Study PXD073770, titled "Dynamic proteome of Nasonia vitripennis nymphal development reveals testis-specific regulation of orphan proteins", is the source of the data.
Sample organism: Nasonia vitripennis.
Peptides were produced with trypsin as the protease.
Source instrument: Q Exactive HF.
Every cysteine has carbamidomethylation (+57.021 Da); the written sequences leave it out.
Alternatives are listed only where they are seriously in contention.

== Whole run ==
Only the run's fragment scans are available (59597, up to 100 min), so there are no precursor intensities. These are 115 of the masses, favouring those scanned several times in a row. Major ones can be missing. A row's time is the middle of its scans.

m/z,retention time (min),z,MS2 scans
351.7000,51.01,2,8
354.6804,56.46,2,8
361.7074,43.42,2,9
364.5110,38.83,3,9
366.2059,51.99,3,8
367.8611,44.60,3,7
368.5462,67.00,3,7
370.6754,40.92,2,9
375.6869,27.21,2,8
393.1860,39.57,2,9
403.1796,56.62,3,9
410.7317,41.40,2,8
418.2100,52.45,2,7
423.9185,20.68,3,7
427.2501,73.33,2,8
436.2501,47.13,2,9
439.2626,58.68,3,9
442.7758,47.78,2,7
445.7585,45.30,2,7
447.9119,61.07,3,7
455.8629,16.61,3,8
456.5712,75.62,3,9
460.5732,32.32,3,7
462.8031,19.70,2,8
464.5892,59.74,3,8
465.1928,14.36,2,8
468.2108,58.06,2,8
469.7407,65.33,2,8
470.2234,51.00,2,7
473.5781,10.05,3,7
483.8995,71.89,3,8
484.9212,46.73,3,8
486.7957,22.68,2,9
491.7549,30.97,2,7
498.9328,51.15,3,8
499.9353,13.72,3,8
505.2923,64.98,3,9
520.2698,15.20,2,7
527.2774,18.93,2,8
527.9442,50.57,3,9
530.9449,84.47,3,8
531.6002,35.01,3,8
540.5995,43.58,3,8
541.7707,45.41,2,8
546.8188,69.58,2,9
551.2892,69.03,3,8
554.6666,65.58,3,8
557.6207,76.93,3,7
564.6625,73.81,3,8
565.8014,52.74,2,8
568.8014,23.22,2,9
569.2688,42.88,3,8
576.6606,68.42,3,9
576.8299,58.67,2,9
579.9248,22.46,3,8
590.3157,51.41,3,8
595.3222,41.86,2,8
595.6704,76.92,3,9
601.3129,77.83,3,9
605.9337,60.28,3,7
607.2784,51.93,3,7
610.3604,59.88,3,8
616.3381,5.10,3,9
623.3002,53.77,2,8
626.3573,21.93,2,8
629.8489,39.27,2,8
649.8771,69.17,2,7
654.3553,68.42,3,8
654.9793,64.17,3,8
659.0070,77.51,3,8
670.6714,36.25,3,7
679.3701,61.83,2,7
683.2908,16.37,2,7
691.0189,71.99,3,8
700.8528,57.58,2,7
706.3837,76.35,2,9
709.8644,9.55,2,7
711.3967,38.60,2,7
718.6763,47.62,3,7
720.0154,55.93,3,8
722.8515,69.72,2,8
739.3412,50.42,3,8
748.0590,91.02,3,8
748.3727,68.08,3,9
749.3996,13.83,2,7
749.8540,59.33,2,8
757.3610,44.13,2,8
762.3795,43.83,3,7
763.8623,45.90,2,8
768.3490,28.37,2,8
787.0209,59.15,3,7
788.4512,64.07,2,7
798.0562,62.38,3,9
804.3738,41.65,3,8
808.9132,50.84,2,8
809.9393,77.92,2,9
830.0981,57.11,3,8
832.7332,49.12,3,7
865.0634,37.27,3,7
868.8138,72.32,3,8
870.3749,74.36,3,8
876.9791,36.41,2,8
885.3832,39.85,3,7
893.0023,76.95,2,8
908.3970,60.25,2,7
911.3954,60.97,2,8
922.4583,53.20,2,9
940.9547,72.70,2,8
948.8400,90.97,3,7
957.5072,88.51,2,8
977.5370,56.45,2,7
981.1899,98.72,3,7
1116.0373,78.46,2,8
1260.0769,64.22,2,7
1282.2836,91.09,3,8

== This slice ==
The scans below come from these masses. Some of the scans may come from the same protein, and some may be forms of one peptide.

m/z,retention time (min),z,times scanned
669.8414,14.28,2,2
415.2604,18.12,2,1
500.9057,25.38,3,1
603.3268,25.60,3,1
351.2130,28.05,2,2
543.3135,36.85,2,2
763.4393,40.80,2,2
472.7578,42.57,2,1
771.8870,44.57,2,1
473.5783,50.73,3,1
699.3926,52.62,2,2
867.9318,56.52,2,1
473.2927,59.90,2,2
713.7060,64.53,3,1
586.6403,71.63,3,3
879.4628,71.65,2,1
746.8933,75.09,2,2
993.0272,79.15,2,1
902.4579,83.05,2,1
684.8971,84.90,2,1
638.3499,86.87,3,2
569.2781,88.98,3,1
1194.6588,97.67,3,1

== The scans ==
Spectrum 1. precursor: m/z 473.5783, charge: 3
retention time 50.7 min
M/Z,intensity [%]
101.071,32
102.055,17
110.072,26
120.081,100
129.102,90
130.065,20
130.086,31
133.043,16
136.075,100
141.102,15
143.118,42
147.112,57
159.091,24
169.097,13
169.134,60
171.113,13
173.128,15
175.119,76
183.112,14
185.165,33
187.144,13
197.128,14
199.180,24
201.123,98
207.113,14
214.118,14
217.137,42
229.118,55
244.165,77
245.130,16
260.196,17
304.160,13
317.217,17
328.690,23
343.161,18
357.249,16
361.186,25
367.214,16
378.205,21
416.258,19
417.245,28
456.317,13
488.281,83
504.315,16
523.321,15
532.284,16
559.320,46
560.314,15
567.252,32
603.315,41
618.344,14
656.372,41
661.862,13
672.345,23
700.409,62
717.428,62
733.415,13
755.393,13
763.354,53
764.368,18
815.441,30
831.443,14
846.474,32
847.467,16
Assigned peaks: 175.12 y1+ +R; 304.16 y2+ +E; 417.25 y3+ +L; 488.28 y4+ +A; 559.32 y5+ +A; 656.37 y6+ +P; 328.69 y6++; 763.35 b6+; 532.28 int. FRLD; 102.06 imm(E); 120.08 imm(F); 133.04 imm(C(cam))
Match: AFRLDCPAALER (99%)
Source protein: Vacuolar protein sorting-associated protein 28 homolog (100114195, A0A7M7GCK2)

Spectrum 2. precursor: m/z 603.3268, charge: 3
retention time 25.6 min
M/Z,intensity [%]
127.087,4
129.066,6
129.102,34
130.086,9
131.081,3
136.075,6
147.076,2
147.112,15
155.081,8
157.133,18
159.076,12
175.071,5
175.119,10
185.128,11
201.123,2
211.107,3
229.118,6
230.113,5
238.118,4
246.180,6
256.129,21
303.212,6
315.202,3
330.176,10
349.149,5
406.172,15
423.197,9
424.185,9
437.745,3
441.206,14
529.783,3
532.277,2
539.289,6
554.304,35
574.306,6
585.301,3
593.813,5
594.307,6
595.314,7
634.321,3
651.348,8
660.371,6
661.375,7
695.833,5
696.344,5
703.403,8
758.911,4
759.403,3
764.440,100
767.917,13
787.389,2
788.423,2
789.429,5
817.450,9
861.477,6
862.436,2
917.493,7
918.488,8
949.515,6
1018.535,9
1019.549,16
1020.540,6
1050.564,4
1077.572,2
Assigned peaks: 147.11 y1+ +K; 246.18 y2+ +V; 1077.57 y10+; 539.29 y10++; 767.92 y14++; 817.45 y15++ +V; 175.07 b2+ +SS; 129.10 y1-H2O+; 130.09 y1-NH3+; 758.91 y14-H2O++; 759.40 y14-NH3++; 256.13 b3-H2O+; 147.08 a2+
Match: SSVETVKDSATSKEIVK (90%)
Source protein: Alanine--tRNA ligase (A0A7M7QGL2)
Further peaks fit a co-eluting peptide: GPTGQPLPPANR, 2+, precursor 602.83. Ions: 155.08 b2+; 175.12 y1+; 441.21 b5+; 554.30 y5+; 764.44 y7+; 949.52 y9+; 1050.56 y10+

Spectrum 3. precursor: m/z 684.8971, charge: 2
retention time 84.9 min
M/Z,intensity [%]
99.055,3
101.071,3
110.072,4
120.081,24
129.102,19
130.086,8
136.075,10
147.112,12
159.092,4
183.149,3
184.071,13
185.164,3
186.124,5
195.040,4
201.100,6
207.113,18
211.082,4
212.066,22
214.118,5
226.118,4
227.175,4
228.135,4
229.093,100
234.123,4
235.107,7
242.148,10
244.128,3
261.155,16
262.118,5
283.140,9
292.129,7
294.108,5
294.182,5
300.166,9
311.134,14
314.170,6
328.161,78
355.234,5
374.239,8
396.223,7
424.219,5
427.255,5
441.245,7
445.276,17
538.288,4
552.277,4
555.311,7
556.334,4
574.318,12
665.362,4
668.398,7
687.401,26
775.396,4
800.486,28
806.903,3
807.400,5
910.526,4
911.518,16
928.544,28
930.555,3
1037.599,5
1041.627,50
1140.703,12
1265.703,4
Assigned peaks: 147.11 y1+ +K; 261.16 y2+ +N; 374.24 y3+ +L; 445.28 y4+ +A; 574.32 y5+ +E; 687.40 y6+ +L; 800.49 y7+ +I; 928.54 y8+ +Q; 1041.63 y9+ +L; 1140.70 y10+ +V; 229.09 b2+ +NN; 328.16 b3+ +V; 441.25 b4+ +L; 129.10 y1-H2O+; 130.09 y1-NH3+; 244.13 y2-NH3+; 910.53 y8-H2O+; 911.52 y8-NH3+; 211.08 b2-H2O+; 212.07 b2-NH3+; 311.13 b3-NH3+; 424.22 b4-NH3+; 552.28 b5-NH3+; 665.36 b6-NH3+; 201.10 a2+; 300.17 a3+; 186.12 int. NV-CO; 214.12 int. NV; 227.18 int. IL; 228.14 int. LN; 242.15 int. LQ; 314.17 int. LEA; 355.23 int. LQI; 427.26 int. ILEA; 101.07 imm(Q)
Match: NNVLQILEALNK (99%)
Source protein: Alanine--tRNA ligase (A0A7M7QGL2)

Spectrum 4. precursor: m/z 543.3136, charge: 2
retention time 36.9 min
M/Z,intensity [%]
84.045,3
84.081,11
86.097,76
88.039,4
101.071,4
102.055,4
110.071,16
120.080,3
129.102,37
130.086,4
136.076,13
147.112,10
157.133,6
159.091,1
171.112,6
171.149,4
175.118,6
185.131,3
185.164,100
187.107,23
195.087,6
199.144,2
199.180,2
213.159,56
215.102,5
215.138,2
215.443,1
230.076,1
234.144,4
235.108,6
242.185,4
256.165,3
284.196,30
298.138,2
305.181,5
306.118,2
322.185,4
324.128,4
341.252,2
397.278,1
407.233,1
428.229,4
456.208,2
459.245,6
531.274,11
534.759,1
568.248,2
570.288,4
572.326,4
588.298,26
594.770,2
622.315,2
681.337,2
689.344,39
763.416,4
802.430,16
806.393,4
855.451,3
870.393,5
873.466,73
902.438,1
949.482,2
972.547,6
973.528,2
Assigned peaks: 147.11 y1+ +K; 234.14 y2+ +S; 305.18 y3+ +A; 531.27 y5+ +PE; 588.30 y6+ +G; 689.34 y7+ +T; 802.43 y8+ +L; 873.47 y9+ +A; 213.16 b2+ +IV; 284.20 b3+ +A; 397.28 b4+ +L; 129.10 y1-H2O+; 130.09 y1-NH3+; 570.29 y6-H2O+; 855.45 y9-H2O+; 428.23 y9-H2O++; 185.16 a2+; 171.11 int. VA; 215.14 int. LT; 298.14 int. PEA; 84.05 imm(E-H2O); 84.08 imm(K-NH3); 86.10 imm(L/I); 102.06 imm(E)
Match: IVALTGPEASK (99%)
Source protein: Alanine--tRNA ligase (A0A7M7QGL2)

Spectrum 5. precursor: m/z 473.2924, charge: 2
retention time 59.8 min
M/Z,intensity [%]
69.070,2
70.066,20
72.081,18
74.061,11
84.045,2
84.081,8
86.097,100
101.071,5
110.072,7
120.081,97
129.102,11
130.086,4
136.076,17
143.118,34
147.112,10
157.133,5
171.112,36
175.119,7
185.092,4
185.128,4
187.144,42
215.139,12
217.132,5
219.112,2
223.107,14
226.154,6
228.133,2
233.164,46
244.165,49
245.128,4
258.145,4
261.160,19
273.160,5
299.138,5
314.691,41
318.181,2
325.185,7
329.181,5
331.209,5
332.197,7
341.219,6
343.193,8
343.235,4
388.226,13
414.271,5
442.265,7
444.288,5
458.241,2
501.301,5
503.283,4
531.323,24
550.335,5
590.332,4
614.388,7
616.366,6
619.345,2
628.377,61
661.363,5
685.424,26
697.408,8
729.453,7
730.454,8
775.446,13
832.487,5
Assigned peaks: 147.11 y1+ +K; 244.17 y2+ +P; 343.24 y3+ +V; 414.27 y4+ +A; 501.30 y5+ +S; 614.39 y6+ +L; 685.42 y7+ +A; 832.49 y8+ +F; 261.16 b2+ +IF; 332.20 b3+ +A; 129.10 y1-H2O+; 130.09 y1-NH3+; 226.15 y2-H2O+; 233.16 a2+; 143.12 int. AV-CO; 157.13 int. AL-CO; 171.11 int. AV; 185.13 int. AL; 219.11 int. FA; 258.15 int. SAV; 70.07 imm(P); 72.08 imm(V); 84.08 imm(K-NH3); 86.10 imm(L/I); 120.08 imm(F)
Match: IFALSAVPK (99%)
Source protein: Alanine--tRNA ligase (A0A7M7QGL2)

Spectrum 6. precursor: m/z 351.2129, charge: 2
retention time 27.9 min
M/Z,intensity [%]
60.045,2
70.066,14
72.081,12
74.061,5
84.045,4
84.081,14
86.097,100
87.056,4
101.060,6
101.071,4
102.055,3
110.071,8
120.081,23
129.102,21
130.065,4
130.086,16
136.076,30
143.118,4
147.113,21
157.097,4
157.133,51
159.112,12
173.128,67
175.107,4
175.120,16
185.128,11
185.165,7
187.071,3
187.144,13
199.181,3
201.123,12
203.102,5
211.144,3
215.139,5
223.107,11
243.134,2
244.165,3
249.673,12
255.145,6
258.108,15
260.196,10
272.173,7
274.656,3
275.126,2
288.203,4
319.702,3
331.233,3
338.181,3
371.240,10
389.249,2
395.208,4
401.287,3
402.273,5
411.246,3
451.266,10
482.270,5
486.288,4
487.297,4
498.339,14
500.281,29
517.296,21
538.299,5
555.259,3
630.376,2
Assigned peaks: 147.11 y1+ +K; 260.20 y2+ +L; 331.23 y3+ +A; 402.27 y4+ +A; 517.30 y5+ +D; 630.38 y6+ +L; 185.13 b2+ +AL; 129.10 y1-H2O+; 130.09 y1-NH3+; 157.13 a2+; 258.11 int. DAA; 84.08 imm(K-NH3); 86.10 imm(L/I)
Match: ALDAALK (99%)
Source protein: Alanine--tRNA ligase (A0A7M7QGL2)

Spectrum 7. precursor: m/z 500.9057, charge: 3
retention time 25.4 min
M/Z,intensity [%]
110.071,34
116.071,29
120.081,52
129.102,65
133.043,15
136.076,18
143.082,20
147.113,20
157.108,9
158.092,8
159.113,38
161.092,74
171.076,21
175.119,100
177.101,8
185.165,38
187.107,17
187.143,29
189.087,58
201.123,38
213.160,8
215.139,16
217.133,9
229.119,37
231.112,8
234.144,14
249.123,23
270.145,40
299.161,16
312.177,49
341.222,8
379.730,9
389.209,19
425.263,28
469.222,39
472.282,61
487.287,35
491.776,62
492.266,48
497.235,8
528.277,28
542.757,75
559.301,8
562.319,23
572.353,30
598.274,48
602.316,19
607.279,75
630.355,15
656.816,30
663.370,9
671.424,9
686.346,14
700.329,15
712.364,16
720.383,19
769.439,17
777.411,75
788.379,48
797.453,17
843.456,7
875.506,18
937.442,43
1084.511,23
Assigned peaks: 175.12 y1+ +R; 312.18 y2+ +H; 425.26 y3+ +L; 562.32 y4+ +H; 663.37 y5+ +T; 720.38 y6+ +G; 777.41 y7+ +G; 389.21 y7++; 937.44 y8+ +C; 469.22 y8++; 1084.51 y9+ +F; 542.76 y9++; 607.28 y10++ +E; 656.82 y11++ +V; 700.33 y12++ +S; 189.09 b2+ +TS; 157.11 y1-H2O+; 158.09 y1-NH3+; 598.27 y10-H2O++; 171.08 b2-H2O+; 270.15 b3-H2O+; 161.09 a2+; 159.11 int. SV-CO; 187.11 int. SV; 201.12 int. VE-CO; 229.12 int. VE; 110.07 imm(H); 120.08 imm(F); 133.04 imm(C(cam))
Match: TSVEFCGGTHLHR (99%)
Source protein: Alanine--tRNA ligase (A0A7M7QGL2)

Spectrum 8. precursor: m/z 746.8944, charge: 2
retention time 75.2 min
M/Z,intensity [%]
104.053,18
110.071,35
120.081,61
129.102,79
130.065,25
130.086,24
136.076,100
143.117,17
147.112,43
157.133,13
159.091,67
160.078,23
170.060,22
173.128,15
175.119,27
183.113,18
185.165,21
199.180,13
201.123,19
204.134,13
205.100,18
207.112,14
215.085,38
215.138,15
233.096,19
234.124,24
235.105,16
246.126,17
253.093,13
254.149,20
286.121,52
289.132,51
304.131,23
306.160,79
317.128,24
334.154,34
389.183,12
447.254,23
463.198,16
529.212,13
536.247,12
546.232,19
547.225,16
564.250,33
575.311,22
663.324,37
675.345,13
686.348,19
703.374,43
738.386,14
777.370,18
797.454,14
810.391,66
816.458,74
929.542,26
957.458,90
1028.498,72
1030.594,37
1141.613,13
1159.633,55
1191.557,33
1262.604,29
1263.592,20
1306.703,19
Assigned peaks: 147.11 y1+ +K; 447.25 y4+ +SNV; 575.31 y5+ +Q; 703.37 y6+ +Q; 816.46 y7+ +L; 929.54 y8+ +I; 1030.59 y9+ +T; 1159.63 y10+ +E; 1306.70 y11+ +F; 334.15 b2+ +WF; 463.20 b3+ +E; 564.25 b4+ +T; 129.10 y1-H2O+; 130.09 y1-NH3+; 686.35 y6-NH3+; 1141.61 y10-H2O+; 546.23 b4-H2O+; 306.16 a2+; 536.25 a4+; 738.39 precursor-NH3++; 120.08 imm(F); 159.09 imm(W)
Match: WFETILQQSNVK (99%)
Source protein: Alanine--tRNA ligase (A0A7M7QGL2)
Further peaks fit a co-eluting peptide: MTAYAFFVQTCR, 2+, precursor 747.84. Ions: 175.12 y1+; 233.10 b2+; 304.13 b3+; 663.32 y5+; 810.39 y6+; 957.46 y7+; 1028.50 y8+; 1191.56 y9+; 1262.60 y10+

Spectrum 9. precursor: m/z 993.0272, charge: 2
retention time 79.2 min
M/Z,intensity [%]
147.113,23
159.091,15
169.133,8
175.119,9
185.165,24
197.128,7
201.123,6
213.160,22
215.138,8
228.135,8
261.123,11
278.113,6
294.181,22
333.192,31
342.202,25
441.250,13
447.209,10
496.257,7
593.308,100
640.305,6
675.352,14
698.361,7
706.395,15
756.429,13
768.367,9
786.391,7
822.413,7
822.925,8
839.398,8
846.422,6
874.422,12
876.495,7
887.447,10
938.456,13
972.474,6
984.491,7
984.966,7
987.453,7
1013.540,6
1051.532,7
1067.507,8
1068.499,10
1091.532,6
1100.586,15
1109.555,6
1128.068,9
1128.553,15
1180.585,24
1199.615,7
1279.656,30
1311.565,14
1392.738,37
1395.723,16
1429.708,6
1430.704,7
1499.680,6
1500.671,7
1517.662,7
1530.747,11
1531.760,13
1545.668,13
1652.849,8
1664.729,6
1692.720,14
Assigned peaks: 147.11 y1+ +K; 333.19 y2+ +W; 496.26 y3+ +Y; 593.31 y4+ +P; 706.40 y5+ +I; 876.50 y7+ +AV; 1100.59 y9+ +SH; 1429.71 y12+ +DDV; 1530.75 y13+ +T; 822.41 y14++ +L; 213.16 b2+ +IV; 342.20 b3+ +E; 786.39 b7+; 1109.56 b10+ +VSH; 1180.59 b11+ +A; 1279.66 b12+ +V; 1392.74 b13+ +I; 1652.85 b15+ +PY; 768.37 b7-H2O+; 1091.53 b10-H2O+; 185.17 a2+; 197.13 int. LT-H2O; 215.14 int. LT; 261.12 int. PY; 159.09 imm(W); 1430.70 y12+ iso1; 1531.76 y13+ iso1
Match: IVELTDDVSHAVIPYWK (99%)
Source protein: Alanine--tRNA ligase (A0A7M7QGL2)

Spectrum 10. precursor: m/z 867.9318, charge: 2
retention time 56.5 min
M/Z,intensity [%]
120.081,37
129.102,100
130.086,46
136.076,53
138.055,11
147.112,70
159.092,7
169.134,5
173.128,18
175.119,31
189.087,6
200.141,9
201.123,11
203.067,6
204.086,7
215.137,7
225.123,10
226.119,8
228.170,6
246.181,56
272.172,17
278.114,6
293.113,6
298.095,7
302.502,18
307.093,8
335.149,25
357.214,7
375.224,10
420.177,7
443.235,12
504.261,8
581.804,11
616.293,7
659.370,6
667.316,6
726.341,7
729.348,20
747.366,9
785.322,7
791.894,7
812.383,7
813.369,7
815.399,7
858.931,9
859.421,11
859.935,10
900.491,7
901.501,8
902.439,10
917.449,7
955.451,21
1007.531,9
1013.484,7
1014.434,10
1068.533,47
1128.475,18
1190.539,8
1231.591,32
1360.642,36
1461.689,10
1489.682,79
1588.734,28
Assigned peaks: 147.11 y1+ +K; 246.18 y2+ +V; 375.22 y3+ +E; 504.26 y4+ +E; 667.32 y5+ +Y; 581.80 y9++; 729.35 b6+; 955.45 b8+ +PE; 1068.53 b9+ +L; 1231.59 b10+ +Y; 616.29 b10++; 1360.64 b11+ +E; 1489.68 b12+ +E; 1588.73 b13+ +V; 129.10 y1-H2O+; 130.09 y1-NH3+; 228.17 y2-H2O+; 357.21 y3-H2O+; 225.12 b2-H2O+; 215.14 a2+; 1461.69 a12+; 858.93 precursor-H2O++; 859.42 precursor-NH3++; 173.13 int. IS-CO; 201.12 int. IS; 293.11 int. YE; 136.08 imm(Y)
Match: [+42.0106]-SISQDRPELYEEVK (99%)
Source protein: Vacuolar protein sorting-associated protein 28 homolog (100114195, A0A7M7GCK2)

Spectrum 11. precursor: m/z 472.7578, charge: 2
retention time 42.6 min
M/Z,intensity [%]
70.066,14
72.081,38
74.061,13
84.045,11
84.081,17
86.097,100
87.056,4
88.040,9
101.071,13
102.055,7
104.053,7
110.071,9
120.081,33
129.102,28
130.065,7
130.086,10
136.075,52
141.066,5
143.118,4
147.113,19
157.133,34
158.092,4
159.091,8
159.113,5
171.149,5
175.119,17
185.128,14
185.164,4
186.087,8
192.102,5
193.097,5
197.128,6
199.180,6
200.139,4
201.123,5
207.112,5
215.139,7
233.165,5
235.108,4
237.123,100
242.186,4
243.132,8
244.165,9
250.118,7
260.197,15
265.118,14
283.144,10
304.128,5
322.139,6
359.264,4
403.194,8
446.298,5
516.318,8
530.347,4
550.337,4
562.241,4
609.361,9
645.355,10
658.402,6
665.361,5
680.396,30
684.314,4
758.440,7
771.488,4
Assigned peaks: 147.11 y1+ +K; 260.20 y2+ +L; 359.26 y3+ +V; 446.30 y4+ +S; 609.36 y5+ +Y; 680.40 y6+ +A; 265.12 b2+ +TY; 129.10 y1-H2O+; 130.09 y1-NH3+; 242.19 y2-H2O+; 215.14 y4-NH3++; 74.06 a1+; 237.12 a2+; 207.11 int. YA-CO; 235.11 int. YA; 304.13 int. AYS-H2O; 322.14 int. AYS; 72.08 imm(V); 84.08 imm(K-NH3); 86.10 imm(L/I); 136.08 imm(Y)
Match: TYAYSVLK (99%)
Source protein: Alanine--tRNA ligase (A0A7M7QGL2)

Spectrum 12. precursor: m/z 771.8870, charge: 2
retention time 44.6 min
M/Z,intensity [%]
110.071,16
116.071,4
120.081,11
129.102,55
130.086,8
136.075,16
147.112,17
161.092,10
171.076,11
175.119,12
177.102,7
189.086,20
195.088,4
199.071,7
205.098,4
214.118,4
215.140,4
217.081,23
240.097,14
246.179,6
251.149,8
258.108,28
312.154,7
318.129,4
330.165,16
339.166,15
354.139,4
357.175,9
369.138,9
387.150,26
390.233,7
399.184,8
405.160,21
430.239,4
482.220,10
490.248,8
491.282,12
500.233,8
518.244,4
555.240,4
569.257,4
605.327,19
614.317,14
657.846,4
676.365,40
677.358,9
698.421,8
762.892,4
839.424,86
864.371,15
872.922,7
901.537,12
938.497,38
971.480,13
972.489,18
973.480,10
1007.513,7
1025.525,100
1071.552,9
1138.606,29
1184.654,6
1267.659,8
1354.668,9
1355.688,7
Assigned peaks: 147.11 y1+ +K; 246.18 y2+ +V; 390.23 y4+ +GS; 491.28 y5+ +T; 605.33 y6+ +N; 676.37 y7+ +A; 839.42 y8+ +Y; 938.50 y9+ +V; 1025.53 y10+ +S; 1138.61 y11+ +L; 1267.66 y12+ +E; 189.09 b2+ +ST; 405.16 b4+ +SE; 518.24 b5+ +L; 129.10 y1-H2O+; 130.09 y1-NH3+; 1007.51 y10-H2O+; 171.08 b2-H2O+; 258.11 b3-H2O+; 387.15 b4-H2O+; 500.23 b5-H2O+; 161.09 a2+; 490.25 a5+; 199.07 int. SE-H2O; 217.08 int. SE; 312.15 int. SEL-H2O; 318.13 int. TSE; 330.17 int. SEL; 136.08 imm(Y)
Match: STSELSVYANTGSVK (99%)
Source protein: Alanine--tRNA ligase (A0A7M7QGL2)

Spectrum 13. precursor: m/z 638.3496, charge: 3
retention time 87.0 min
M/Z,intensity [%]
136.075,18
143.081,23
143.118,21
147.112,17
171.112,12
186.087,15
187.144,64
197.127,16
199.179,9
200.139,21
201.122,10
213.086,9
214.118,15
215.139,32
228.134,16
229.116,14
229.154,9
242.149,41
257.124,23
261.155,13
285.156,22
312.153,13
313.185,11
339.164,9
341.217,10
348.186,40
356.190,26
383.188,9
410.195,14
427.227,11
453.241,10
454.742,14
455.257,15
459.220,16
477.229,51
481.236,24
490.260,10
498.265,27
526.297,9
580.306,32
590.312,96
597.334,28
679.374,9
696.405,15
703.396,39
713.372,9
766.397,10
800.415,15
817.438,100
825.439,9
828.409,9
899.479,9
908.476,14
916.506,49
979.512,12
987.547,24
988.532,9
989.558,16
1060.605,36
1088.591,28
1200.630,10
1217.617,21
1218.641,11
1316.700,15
Assigned peaks: 147.11 y1+ +K; 261.16 y2+ +N; 348.19 y3+ +S; 477.23 y4+ +E; 590.31 y5+ +I; 703.40 y6+ +I; 817.44 y7+ +N; 916.51 y8+ +V; 987.55 y9+ +A; 1088.59 y10+ +T; 1316.70 y12+ +VE; 143.08 b2+ +AA; 242.15 b3+ +V; 313.19 b4+ +A; 427.23 b5+ +N; 498.27 b6+ +A; 597.33 b7+ +V; 696.41 b8+ +V; 825.44 b9+ +E; 459.22 y4-H2O+; 800.42 y7-NH3+; 899.48 y8-NH3+; 481.24 b6-NH3+; 580.31 b7-NH3+; 679.37 b8-NH3+; 908.48 b10-H2O+; 979.51 b11-H2O+; 143.12 int. AV-CO; 171.11 int. AV; 186.09 int. AN; 200.14 int. NI-CO; 201.12 int. VE-CO; 214.12 int. VN; 228.13 int. NI; 229.12 int. VE; 257.12 int. ANA; 285.16 int. VAN; 341.22 int. NII; 356.19 int. AVAN
Match: AAVANAVVETAVNIIESNK (99%)
Source protein: Alanine--tRNA ligase (A0A7M7QGL2)

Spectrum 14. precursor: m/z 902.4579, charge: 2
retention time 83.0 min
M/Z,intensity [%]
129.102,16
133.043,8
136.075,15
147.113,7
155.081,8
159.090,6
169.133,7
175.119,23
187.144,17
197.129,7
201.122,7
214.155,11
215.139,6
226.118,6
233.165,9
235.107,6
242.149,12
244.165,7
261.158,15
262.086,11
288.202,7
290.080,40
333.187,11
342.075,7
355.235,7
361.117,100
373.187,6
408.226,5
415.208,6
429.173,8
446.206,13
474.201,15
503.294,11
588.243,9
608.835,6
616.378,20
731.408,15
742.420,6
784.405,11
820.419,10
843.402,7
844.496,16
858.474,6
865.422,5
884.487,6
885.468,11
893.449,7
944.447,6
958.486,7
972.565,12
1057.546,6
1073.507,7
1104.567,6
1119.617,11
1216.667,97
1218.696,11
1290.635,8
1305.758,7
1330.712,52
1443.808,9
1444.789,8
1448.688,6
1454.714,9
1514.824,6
Assigned peaks: 147.11 y1+ +K; 261.16 y2+ +N; 408.23 y3+ +F; 843.40 y7+; 944.45 y8+ +T; 1073.51 y9+ +E; 1448.69 y12+ +FDL; 242.15 b2+ +QL; 355.24 b3+ +I; 129.10 y1-H2O+; 214.16 a2+; 893.45 precursor-NH3++; 136.08 imm(Y)
Match: QLIFDLETSYNAFNK selected as M+1 (85%)
Source protein: Vacuolar protein sorting-associated protein 28 homolog (100114195, A0A7M7GCK2)

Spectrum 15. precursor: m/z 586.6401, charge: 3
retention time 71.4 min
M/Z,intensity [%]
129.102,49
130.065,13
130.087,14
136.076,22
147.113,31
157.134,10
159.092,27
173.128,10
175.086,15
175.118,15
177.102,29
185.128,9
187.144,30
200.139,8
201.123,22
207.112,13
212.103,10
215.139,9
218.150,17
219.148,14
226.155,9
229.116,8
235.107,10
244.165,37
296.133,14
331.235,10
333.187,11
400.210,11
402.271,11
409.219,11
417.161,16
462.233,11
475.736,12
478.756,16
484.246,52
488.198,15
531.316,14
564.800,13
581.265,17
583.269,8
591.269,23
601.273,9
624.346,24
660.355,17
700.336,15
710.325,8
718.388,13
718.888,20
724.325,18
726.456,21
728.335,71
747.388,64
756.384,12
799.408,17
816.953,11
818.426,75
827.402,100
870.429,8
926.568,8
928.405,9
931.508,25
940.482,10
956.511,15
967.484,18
Assigned peaks: 147.11 y1+ +K; 218.15 y2+ +A; 331.24 y3+ +I; 402.27 y4+ +A; 531.32 y5+ +E; 660.36 y6+ +E; 747.39 y7+ +S; 818.43 y8+ +A; 931.51 y9+ +I; 296.13 b3+ +TGH; 409.22 b4+ +I; 581.27 b6+ +GD; 728.34 b7+ +F; 827.40 b8+ +V; 940.48 b9+ +I; 129.10 y1-H2O+; 130.09 y1-NH3+; 200.14 y2-H2O+; 201.12 y2-NH3+; 710.33 b7-H2O+; 700.34 a7+; 799.41 a8+; 157.13 int. IA-CO; 185.13 int. IA; 417.16 int. ASEE
Match: TGHIGDFVIASEEAIAK (99%)
Source protein: Alanine--tRNA ligase (A0A7M7QGL2)

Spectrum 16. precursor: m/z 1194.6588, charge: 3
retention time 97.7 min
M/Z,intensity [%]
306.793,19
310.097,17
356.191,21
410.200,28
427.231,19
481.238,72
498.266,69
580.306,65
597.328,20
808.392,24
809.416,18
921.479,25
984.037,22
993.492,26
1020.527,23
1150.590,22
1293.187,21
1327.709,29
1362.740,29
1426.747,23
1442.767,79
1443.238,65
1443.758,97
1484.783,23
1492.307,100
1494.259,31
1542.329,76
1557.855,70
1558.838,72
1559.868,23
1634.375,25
Assigned peaks: 808.39 y7+; 921.48 y8+ +L; 1020.53 y9+ +V; 1557.86 y14+; 1327.71 y25++; 1442.77 y27++ +ET; 1492.31 y28++ +V; 1634.38 y31++ +NAV; 427.23 b5+; 498.27 b6+ +A; 597.33 b7+ +V; 1443.76 y13-NH3+; 410.20 b5-NH3+; 481.24 b6-NH3+; 580.31 b7-NH3+; 356.19 int. AVAN
Match: AAVANAVVETAVNIIESNKGAPVLVEVLNAFNNTK selected as M+2 (90%)
Source protein: Alanine--tRNA ligase (A0A7M7QGL2)

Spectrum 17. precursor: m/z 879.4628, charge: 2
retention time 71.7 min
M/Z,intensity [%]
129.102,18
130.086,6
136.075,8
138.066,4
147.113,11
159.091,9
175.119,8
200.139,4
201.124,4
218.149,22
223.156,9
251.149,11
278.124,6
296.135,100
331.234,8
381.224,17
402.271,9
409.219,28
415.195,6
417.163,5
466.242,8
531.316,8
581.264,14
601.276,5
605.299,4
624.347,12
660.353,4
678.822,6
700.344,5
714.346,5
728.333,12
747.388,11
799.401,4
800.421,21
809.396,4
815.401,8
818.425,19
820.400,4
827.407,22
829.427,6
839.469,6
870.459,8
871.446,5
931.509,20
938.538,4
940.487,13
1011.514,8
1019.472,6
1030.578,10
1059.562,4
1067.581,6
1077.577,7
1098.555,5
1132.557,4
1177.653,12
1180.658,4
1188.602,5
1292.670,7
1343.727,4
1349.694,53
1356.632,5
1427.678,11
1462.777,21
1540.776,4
Same neutral mass as scan 15, in a different charge state and at about the same time. The peaks in common include that scan's y2+, y3+, y4+, y5+, y6+, y7+, y8+ and y9+.
Assigned peaks: 147.11 y1+ +K; 218.15 y2+ +A; 331.23 y3+ +I; 402.27 y4+ +A; 531.32 y5+ +E; 660.35 y6+ +E; 747.39 y7+ +S; 818.43 y8+ +A; 931.51 y9+ +I; 1030.58 y10+ +V; 1177.65 y11+ +F; 1292.67 y12+ +D; 1349.69 y13+ +G; 1462.78 y14+ +I; 800.42 y15++ +H; 296.14 b3+ +TGH; 409.22 b4+ +I; 466.24 b5+ +G; 581.26 b6+ +D; 728.33 b7+ +F; 827.41 b8+ +V; 940.49 b9+ +I; 1011.51 b10+ +A; 1098.56 b11+ +S; 1356.63 b13+ +EE; 678.82 b13++; 1427.68 b14+ +A; 714.35 b14++; 1540.78 b15+ +I; 129.10 y1-H2O+; 130.09 y1-NH3+; 200.14 y2-H2O+; 201.12 y2-NH3+; 278.12 b3-H2O+; 809.40 b8-H2O+; 605.30 b12-H2O++; 381.22 a4+; 700.34 a7+; 870.46 precursor-H2O++; 223.16 int. HI-CO; 251.15 int. HI; 417.16 int. ASEE
Match: TGHIGDFVIASEEAIAK (90%)
Source protein: Alanine--tRNA ligase (A0A7M7QGL2)

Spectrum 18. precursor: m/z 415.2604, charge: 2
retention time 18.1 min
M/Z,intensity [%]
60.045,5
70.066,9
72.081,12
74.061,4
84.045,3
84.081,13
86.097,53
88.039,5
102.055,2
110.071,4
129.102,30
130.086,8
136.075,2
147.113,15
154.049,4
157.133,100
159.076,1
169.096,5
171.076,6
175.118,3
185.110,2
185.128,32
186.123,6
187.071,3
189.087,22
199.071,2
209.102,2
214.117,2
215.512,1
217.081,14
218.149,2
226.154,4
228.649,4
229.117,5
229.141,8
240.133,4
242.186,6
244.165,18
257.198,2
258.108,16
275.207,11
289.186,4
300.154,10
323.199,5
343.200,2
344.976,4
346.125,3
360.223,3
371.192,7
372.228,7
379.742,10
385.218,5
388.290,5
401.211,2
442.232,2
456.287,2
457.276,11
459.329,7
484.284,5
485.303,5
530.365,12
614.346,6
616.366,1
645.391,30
Against scan 6, this peptide measures about 128.10 Da heavier. The peaks in common include that scan's b2+ and y1+. Moved by the same mass: scan 6's y2+ to 388.29 (y3+ here), y3+ to 459.33 (y4+ here), y4+ to 530.37 (y5+ here), y5+ to 645.39 (y6+ here).
Assigned peaks: 147.11 y1+ +K; 275.21 y2+ +K; 388.29 y3+ +L; 459.33 y4+ +A; 530.37 y5+ +A; 645.39 y6+ +D; 323.20 y6++; 379.74 y7++ +L; 185.13 b2+ +AL; 300.15 b3+ +D; 371.19 b4+ +A; 442.23 b5+ +A; 129.10 y1-H2O+; 130.09 y1-NH3+; 257.20 y2-H2O+; 157.13 a2+; 343.20 a4+; 159.08 int. DA-CO; 187.07 int. DA; 229.12 int. LD; 242.19 int. LK; 258.11 int. DAA; 84.08 imm(K-NH3); 86.10 imm(L/I); 88.04 imm(D)
Match: ALDAALKK (99%)
Source protein: Alanine--tRNA ligase (A0A7M7QGL2)
Further peaks fit a co-eluting peptide: IRDVSTDPAAAK, 3+, precursor 415.23. Ions: 218.15 y2+; 289.19 y3+; 360.22 y4+; 385.22 b3+; 457.28 y5+; 484.28 b4+

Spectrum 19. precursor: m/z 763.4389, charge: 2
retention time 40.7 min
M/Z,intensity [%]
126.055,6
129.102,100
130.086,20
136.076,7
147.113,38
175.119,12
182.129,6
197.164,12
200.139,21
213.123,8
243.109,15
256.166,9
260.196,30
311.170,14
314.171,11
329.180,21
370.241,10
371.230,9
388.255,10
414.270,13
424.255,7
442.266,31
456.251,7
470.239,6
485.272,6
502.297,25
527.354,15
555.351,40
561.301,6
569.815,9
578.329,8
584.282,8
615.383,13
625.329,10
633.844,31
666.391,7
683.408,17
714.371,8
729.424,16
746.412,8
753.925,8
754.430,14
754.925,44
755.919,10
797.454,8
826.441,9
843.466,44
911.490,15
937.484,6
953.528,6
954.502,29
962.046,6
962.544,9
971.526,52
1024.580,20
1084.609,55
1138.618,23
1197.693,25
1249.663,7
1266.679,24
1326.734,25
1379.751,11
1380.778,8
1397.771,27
Assigned peaks: 147.11 y1+ +K; 260.20 y2+ +I; 388.26 y3+ +Q; 502.30 y4+ +N; 615.38 y5+ +L; 729.42 y6+ +N; 843.47 y7+ +N; 971.53 y8+ +Q; 1084.61 y9+ +L; 1197.69 y10+ +L; 1326.73 y11+ +E; 1397.77 y12+ +A; 200.14 b2+ +KA; 329.18 b3+ +E; 442.27 b4+ +L; 555.35 b5+ +L; 683.41 b6+ +Q; 797.45 b7+ +N; 911.49 b8+ +N; 456.25 b8++; 1024.58 b9+ +L; 1138.62 b10+ +N; 569.82 b10++; 1266.68 b11+ +Q; 633.84 b11++; 1379.75 b12+ +I; 129.10 y1-H2O+; 130.09 y1-NH3+; 370.24 y3-H2O+; 371.23 y3-NH3+; 485.27 y4-NH3+; 826.44 y7-NH3+; 954.50 y8-NH3+; 182.13 b2-H2O+; 311.17 b3-H2O+; 424.26 b4-H2O+; 561.30 b10-NH3++; 625.33 b11-NH3++; 414.27 a4+; 527.35 a5+; 754.43 precursor-H2O++; 754.93 precursor-NH3++; 243.11 int. QN; 314.17 int. AEL
Match: KAELLQNNLNQIK (99%)
Source protein: Alanine--tRNA ligase (A0A7M7QGL2)

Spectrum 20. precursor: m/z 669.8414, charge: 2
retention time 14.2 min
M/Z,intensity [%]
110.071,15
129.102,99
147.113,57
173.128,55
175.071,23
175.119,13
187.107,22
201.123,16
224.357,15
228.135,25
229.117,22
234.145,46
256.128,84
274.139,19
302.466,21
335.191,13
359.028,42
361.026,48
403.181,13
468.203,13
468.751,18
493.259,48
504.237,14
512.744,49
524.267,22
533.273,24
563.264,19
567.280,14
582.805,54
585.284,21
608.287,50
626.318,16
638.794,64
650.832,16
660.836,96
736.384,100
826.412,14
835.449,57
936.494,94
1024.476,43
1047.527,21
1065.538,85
Relative to scan 2, the neutral mass is about 469.29 Da lighter. The peaks in common include that scan's b2+ and y1+. Shifted by that mass, divided by the ion's charge: that scan's y10+ to 608.29 (y6+ here), y14++ to 533.27 (y10++ here), y15++ to 582.81 (y11++ here).
Assigned peaks: 147.11 y1+ +K; 234.15 y2+ +S; 335.19 y3+ +T; 493.26 y5+ +SA; 608.29 y6+ +D; 736.38 y7+ +K; 835.45 y8+ +V; 936.49 y9+ +T; 468.75 y9++; 1065.54 y10+ +E; 533.27 y10++; 582.81 y11++ +V; 626.32 y12++ +S; 175.07 b2+ +SS; 274.14 b3+ +V; 403.18 b4+ +E; 129.10 y1-H2O+; 1047.53 y10-H2O+; 524.27 y10-H2O++; 256.13 b3-H2O+; 585.28 b6-H2O+; 660.84 precursor-H2O++; 173.13 int. TV-CO; 187.11 int. SV; 201.12 int. TV; 229.12 int. VE
Match: SSVETVKDSATSK (99%)
Source protein: Alanine--tRNA ligase (A0A7M7QGL2)

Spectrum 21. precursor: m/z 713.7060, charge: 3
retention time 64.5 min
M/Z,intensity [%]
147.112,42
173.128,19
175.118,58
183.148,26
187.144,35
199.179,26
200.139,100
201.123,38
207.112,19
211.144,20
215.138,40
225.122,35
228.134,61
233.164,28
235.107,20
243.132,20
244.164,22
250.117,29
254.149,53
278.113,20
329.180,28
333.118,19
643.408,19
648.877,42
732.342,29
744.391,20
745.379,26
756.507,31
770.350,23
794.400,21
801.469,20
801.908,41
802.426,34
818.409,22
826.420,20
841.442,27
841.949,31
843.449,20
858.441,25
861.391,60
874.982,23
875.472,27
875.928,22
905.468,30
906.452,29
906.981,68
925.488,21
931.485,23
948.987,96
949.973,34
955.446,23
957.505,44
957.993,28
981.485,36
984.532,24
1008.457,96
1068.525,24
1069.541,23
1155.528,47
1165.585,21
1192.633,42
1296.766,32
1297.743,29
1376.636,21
Relative to scan 10, the neutral mass is about 404.25 Da heavier. Shared peaks include that scan's b8+, b9+ and y1+.
Assigned peaks: 147.11 y1+ +K; 841.44 y13++; 905.47 y14++ +Q; 948.99 y15++ +S; 243.13 b2+ +[+42.0106]-SI; 955.45 b8+; 1068.53 b9+ +L; 225.12 b2-H2O+; 906.45 b15-H2O++; 215.14 a2+; 841.95 y13++ iso1
Match: [+42.0106]-SISQDRPELYEEVKLYK (90%)
Source protein: Vacuolar protein sorting-associated protein 28 homolog (100114195, A0A7M7GCK2)

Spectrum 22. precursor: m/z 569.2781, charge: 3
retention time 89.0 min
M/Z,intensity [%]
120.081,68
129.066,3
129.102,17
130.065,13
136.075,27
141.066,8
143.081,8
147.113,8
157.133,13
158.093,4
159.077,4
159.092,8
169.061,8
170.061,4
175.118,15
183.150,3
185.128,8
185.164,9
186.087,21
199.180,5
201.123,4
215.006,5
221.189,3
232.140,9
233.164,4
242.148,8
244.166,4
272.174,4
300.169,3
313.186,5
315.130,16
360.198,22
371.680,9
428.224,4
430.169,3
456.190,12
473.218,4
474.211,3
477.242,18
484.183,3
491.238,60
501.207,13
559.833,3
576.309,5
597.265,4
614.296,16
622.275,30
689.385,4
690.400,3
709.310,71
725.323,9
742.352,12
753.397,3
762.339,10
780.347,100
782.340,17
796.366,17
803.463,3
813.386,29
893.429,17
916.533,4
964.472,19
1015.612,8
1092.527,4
Assigned peaks: 175.12 y1+ +R; 232.14 y2+ +G; 360.20 y3+ +Q; 491.24 y4+ +M; 622.28 y5+ +M; 709.31 y6+ +S; 780.35 y7+ +A; 893.43 y8+ +I; 964.47 y9+ +A; 1092.53 y10+ +Q; 186.09 b2+ +AN; 315.13 b3+ +E; 501.21 b4+ +W; 614.30 b5+ +I; 742.35 b6+ +Q; 813.39 b7+ +A; 474.21 y4-NH3+; 762.34 y7-H2O+; 169.06 b2-NH3+; 484.18 b4-NH3+; 597.27 b5-NH3+; 725.32 b6-NH3+; 796.37 b7-NH3+; 158.09 a2+; 141.07 int. AS-H2O; 157.13 int. AI-CO; 159.08 int. AS; 185.13 int. AI; 242.15 int. IQ; 272.17 int. WI-CO; 300.17 int. WI; 313.19 int. IQA; 430.17 int. NEW; 159.09 imm(W)
Match: ANEWIQAIASMMQGR (99%)
Source protein: Alanine--tRNA ligase (A0A7M7QGL2)

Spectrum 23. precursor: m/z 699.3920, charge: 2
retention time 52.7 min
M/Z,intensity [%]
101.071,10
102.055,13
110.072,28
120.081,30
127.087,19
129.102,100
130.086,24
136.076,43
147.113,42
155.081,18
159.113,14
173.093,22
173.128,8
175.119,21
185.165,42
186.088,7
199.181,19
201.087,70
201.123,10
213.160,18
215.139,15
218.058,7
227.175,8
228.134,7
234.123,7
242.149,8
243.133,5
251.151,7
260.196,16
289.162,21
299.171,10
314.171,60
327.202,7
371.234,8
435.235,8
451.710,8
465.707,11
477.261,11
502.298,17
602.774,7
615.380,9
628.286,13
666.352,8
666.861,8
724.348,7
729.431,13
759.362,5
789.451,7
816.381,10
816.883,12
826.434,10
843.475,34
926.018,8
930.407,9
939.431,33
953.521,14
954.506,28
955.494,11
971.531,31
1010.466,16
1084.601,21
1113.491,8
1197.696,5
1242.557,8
Relative to scan 19, the neutral mass is about 128.09 Da lighter. Recurring here: that scan's y2+, y4+, y5+, y6+, y7+, y8+, y9+ and y10+. Shifted by that mass: scan 19's b3+ to 201.09 (b2+ here), b4+ to 314.17 (b3+ here).
Assigned peaks: 147.11 y1+ +K; 260.20 y2+ +I; 502.30 y4+ +NQ; 615.38 y5+ +L; 729.43 y6+ +N; 843.48 y7+ +N; 971.53 y8+ +Q; 1084.60 y9+ +L; 1197.70 y10+ +L; 201.09 b2+ +AE; 314.17 b3+ +L; 129.10 y1-H2O+; 130.09 y1-NH3+; 371.23 y3-NH3+; 826.43 y7-NH3+; 954.51 y8-NH3+; 173.09 a2+; 101.07 imm(Q); 102.06 imm(E)
Match: AELLQNNLNQIK (99%)
Source protein: Alanine--tRNA ligase (A0A7M7QGL2)

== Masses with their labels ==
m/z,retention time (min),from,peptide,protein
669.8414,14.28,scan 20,SSVETVKDSATSK,Alanine--tRNA ligase (A0A7M7QGL2)
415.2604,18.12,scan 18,ALDAALKK,Alanine--tRNA ligase (A0A7M7QGL2)
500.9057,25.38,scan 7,TSVEFCGGTHLHR,Alanine--tRNA ligase (A0A7M7QGL2)
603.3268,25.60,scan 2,SSVETVKDSATSKEIVK,Alanine--tRNA ligase (A0A7M7QGL2)
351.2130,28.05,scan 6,ALDAALK,Alanine--tRNA ligase (A0A7M7QGL2)
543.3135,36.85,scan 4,IVALTGPEASK,Alanine--tRNA ligase (A0A7M7QGL2)
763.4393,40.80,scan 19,KAELLQNNLNQIK,Alanine--tRNA ligase (A0A7M7QGL2)
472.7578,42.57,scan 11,TYAYSVLK,Alanine--tRNA ligase (A0A7M7QGL2)
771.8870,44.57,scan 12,STSELSVYANTGSVK,Alanine--tRNA ligase (A0A7M7QGL2)
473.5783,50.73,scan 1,AFRLDCPAALER,Vacuolar protein sorting-associated protein 28 homolog (A0A7M7GCK2)
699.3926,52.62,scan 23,AELLQNNLNQIK,Alanine--tRNA ligase (A0A7M7QGL2)
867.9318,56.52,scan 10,[+42.0106]-SISQDRPELYEEVK,Vacuolar protein sorting-associated protein 28 homolog (A0A7M7GCK2)
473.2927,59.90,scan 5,IFALSAVPK,Alanine--tRNA ligase (A0A7M7QGL2)
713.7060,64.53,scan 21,[+42.0106]-SISQDRPELYEEVKLYK,Vacuolar protein sorting-associated protein 28 homolog (A0A7M7GCK2)
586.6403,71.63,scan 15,TGHIGDFVIASEEAIAK,Alanine--tRNA ligase (A0A7M7QGL2)
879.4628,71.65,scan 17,TGHIGDFVIASEEAIAK,Alanine--tRNA ligase (A0A7M7QGL2)
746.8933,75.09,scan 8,WFETILQQSNVK,Alanine--tRNA ligase (A0A7M7QGL2)
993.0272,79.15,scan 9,IVELTDDVSHAVIPYWK,Alanine--tRNA ligase (A0A7M7QGL2)
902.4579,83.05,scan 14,QLIFDLETSYNAFNK selected as M+1,Vacuolar protein sorting-associated protein 28 homolog (A0A7M7GCK2)
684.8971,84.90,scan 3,NNVLQILEALNK,Alanine--tRNA ligase (A0A7M7QGL2)
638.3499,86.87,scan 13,AAVANAVVETAVNIIESNK,Alanine--tRNA ligase (A0A7M7QGL2)
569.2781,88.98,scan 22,ANEWIQAIASMMQGR,Alanine--tRNA ligase (A0A7M7QGL2)
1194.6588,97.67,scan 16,AAVANAVVETAVNIIESNKGAPVLVEVLNAFNNTK selected as M+2,Alanine--tRNA ligase (A0A7M7QGL2)

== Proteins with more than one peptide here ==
- Scans 1, 10, 14 and 21: 4 peptides of Vacuolar protein sorting-associated protein 28 homolog (100114195, A0A7M7GCK2). These scans cover residues 2-18, 88-99 and 193-207 of its 212 residues.
- Scans 2, 3, 4, 5, 6, 7, 8, 9, 11, 12, 13, 15, 16, 17, 18, 19, 20, 22 and 23: 18 peptides of Alanine--tRNA ligase (A0A7M7QGL2). These scans cover residues 719-748, 753-763, 767-796, 798-814, 838-880, 902-910, 919-933, 960-967, 983-997, 1100-1111 and 1157-1168 of its 1180 residues.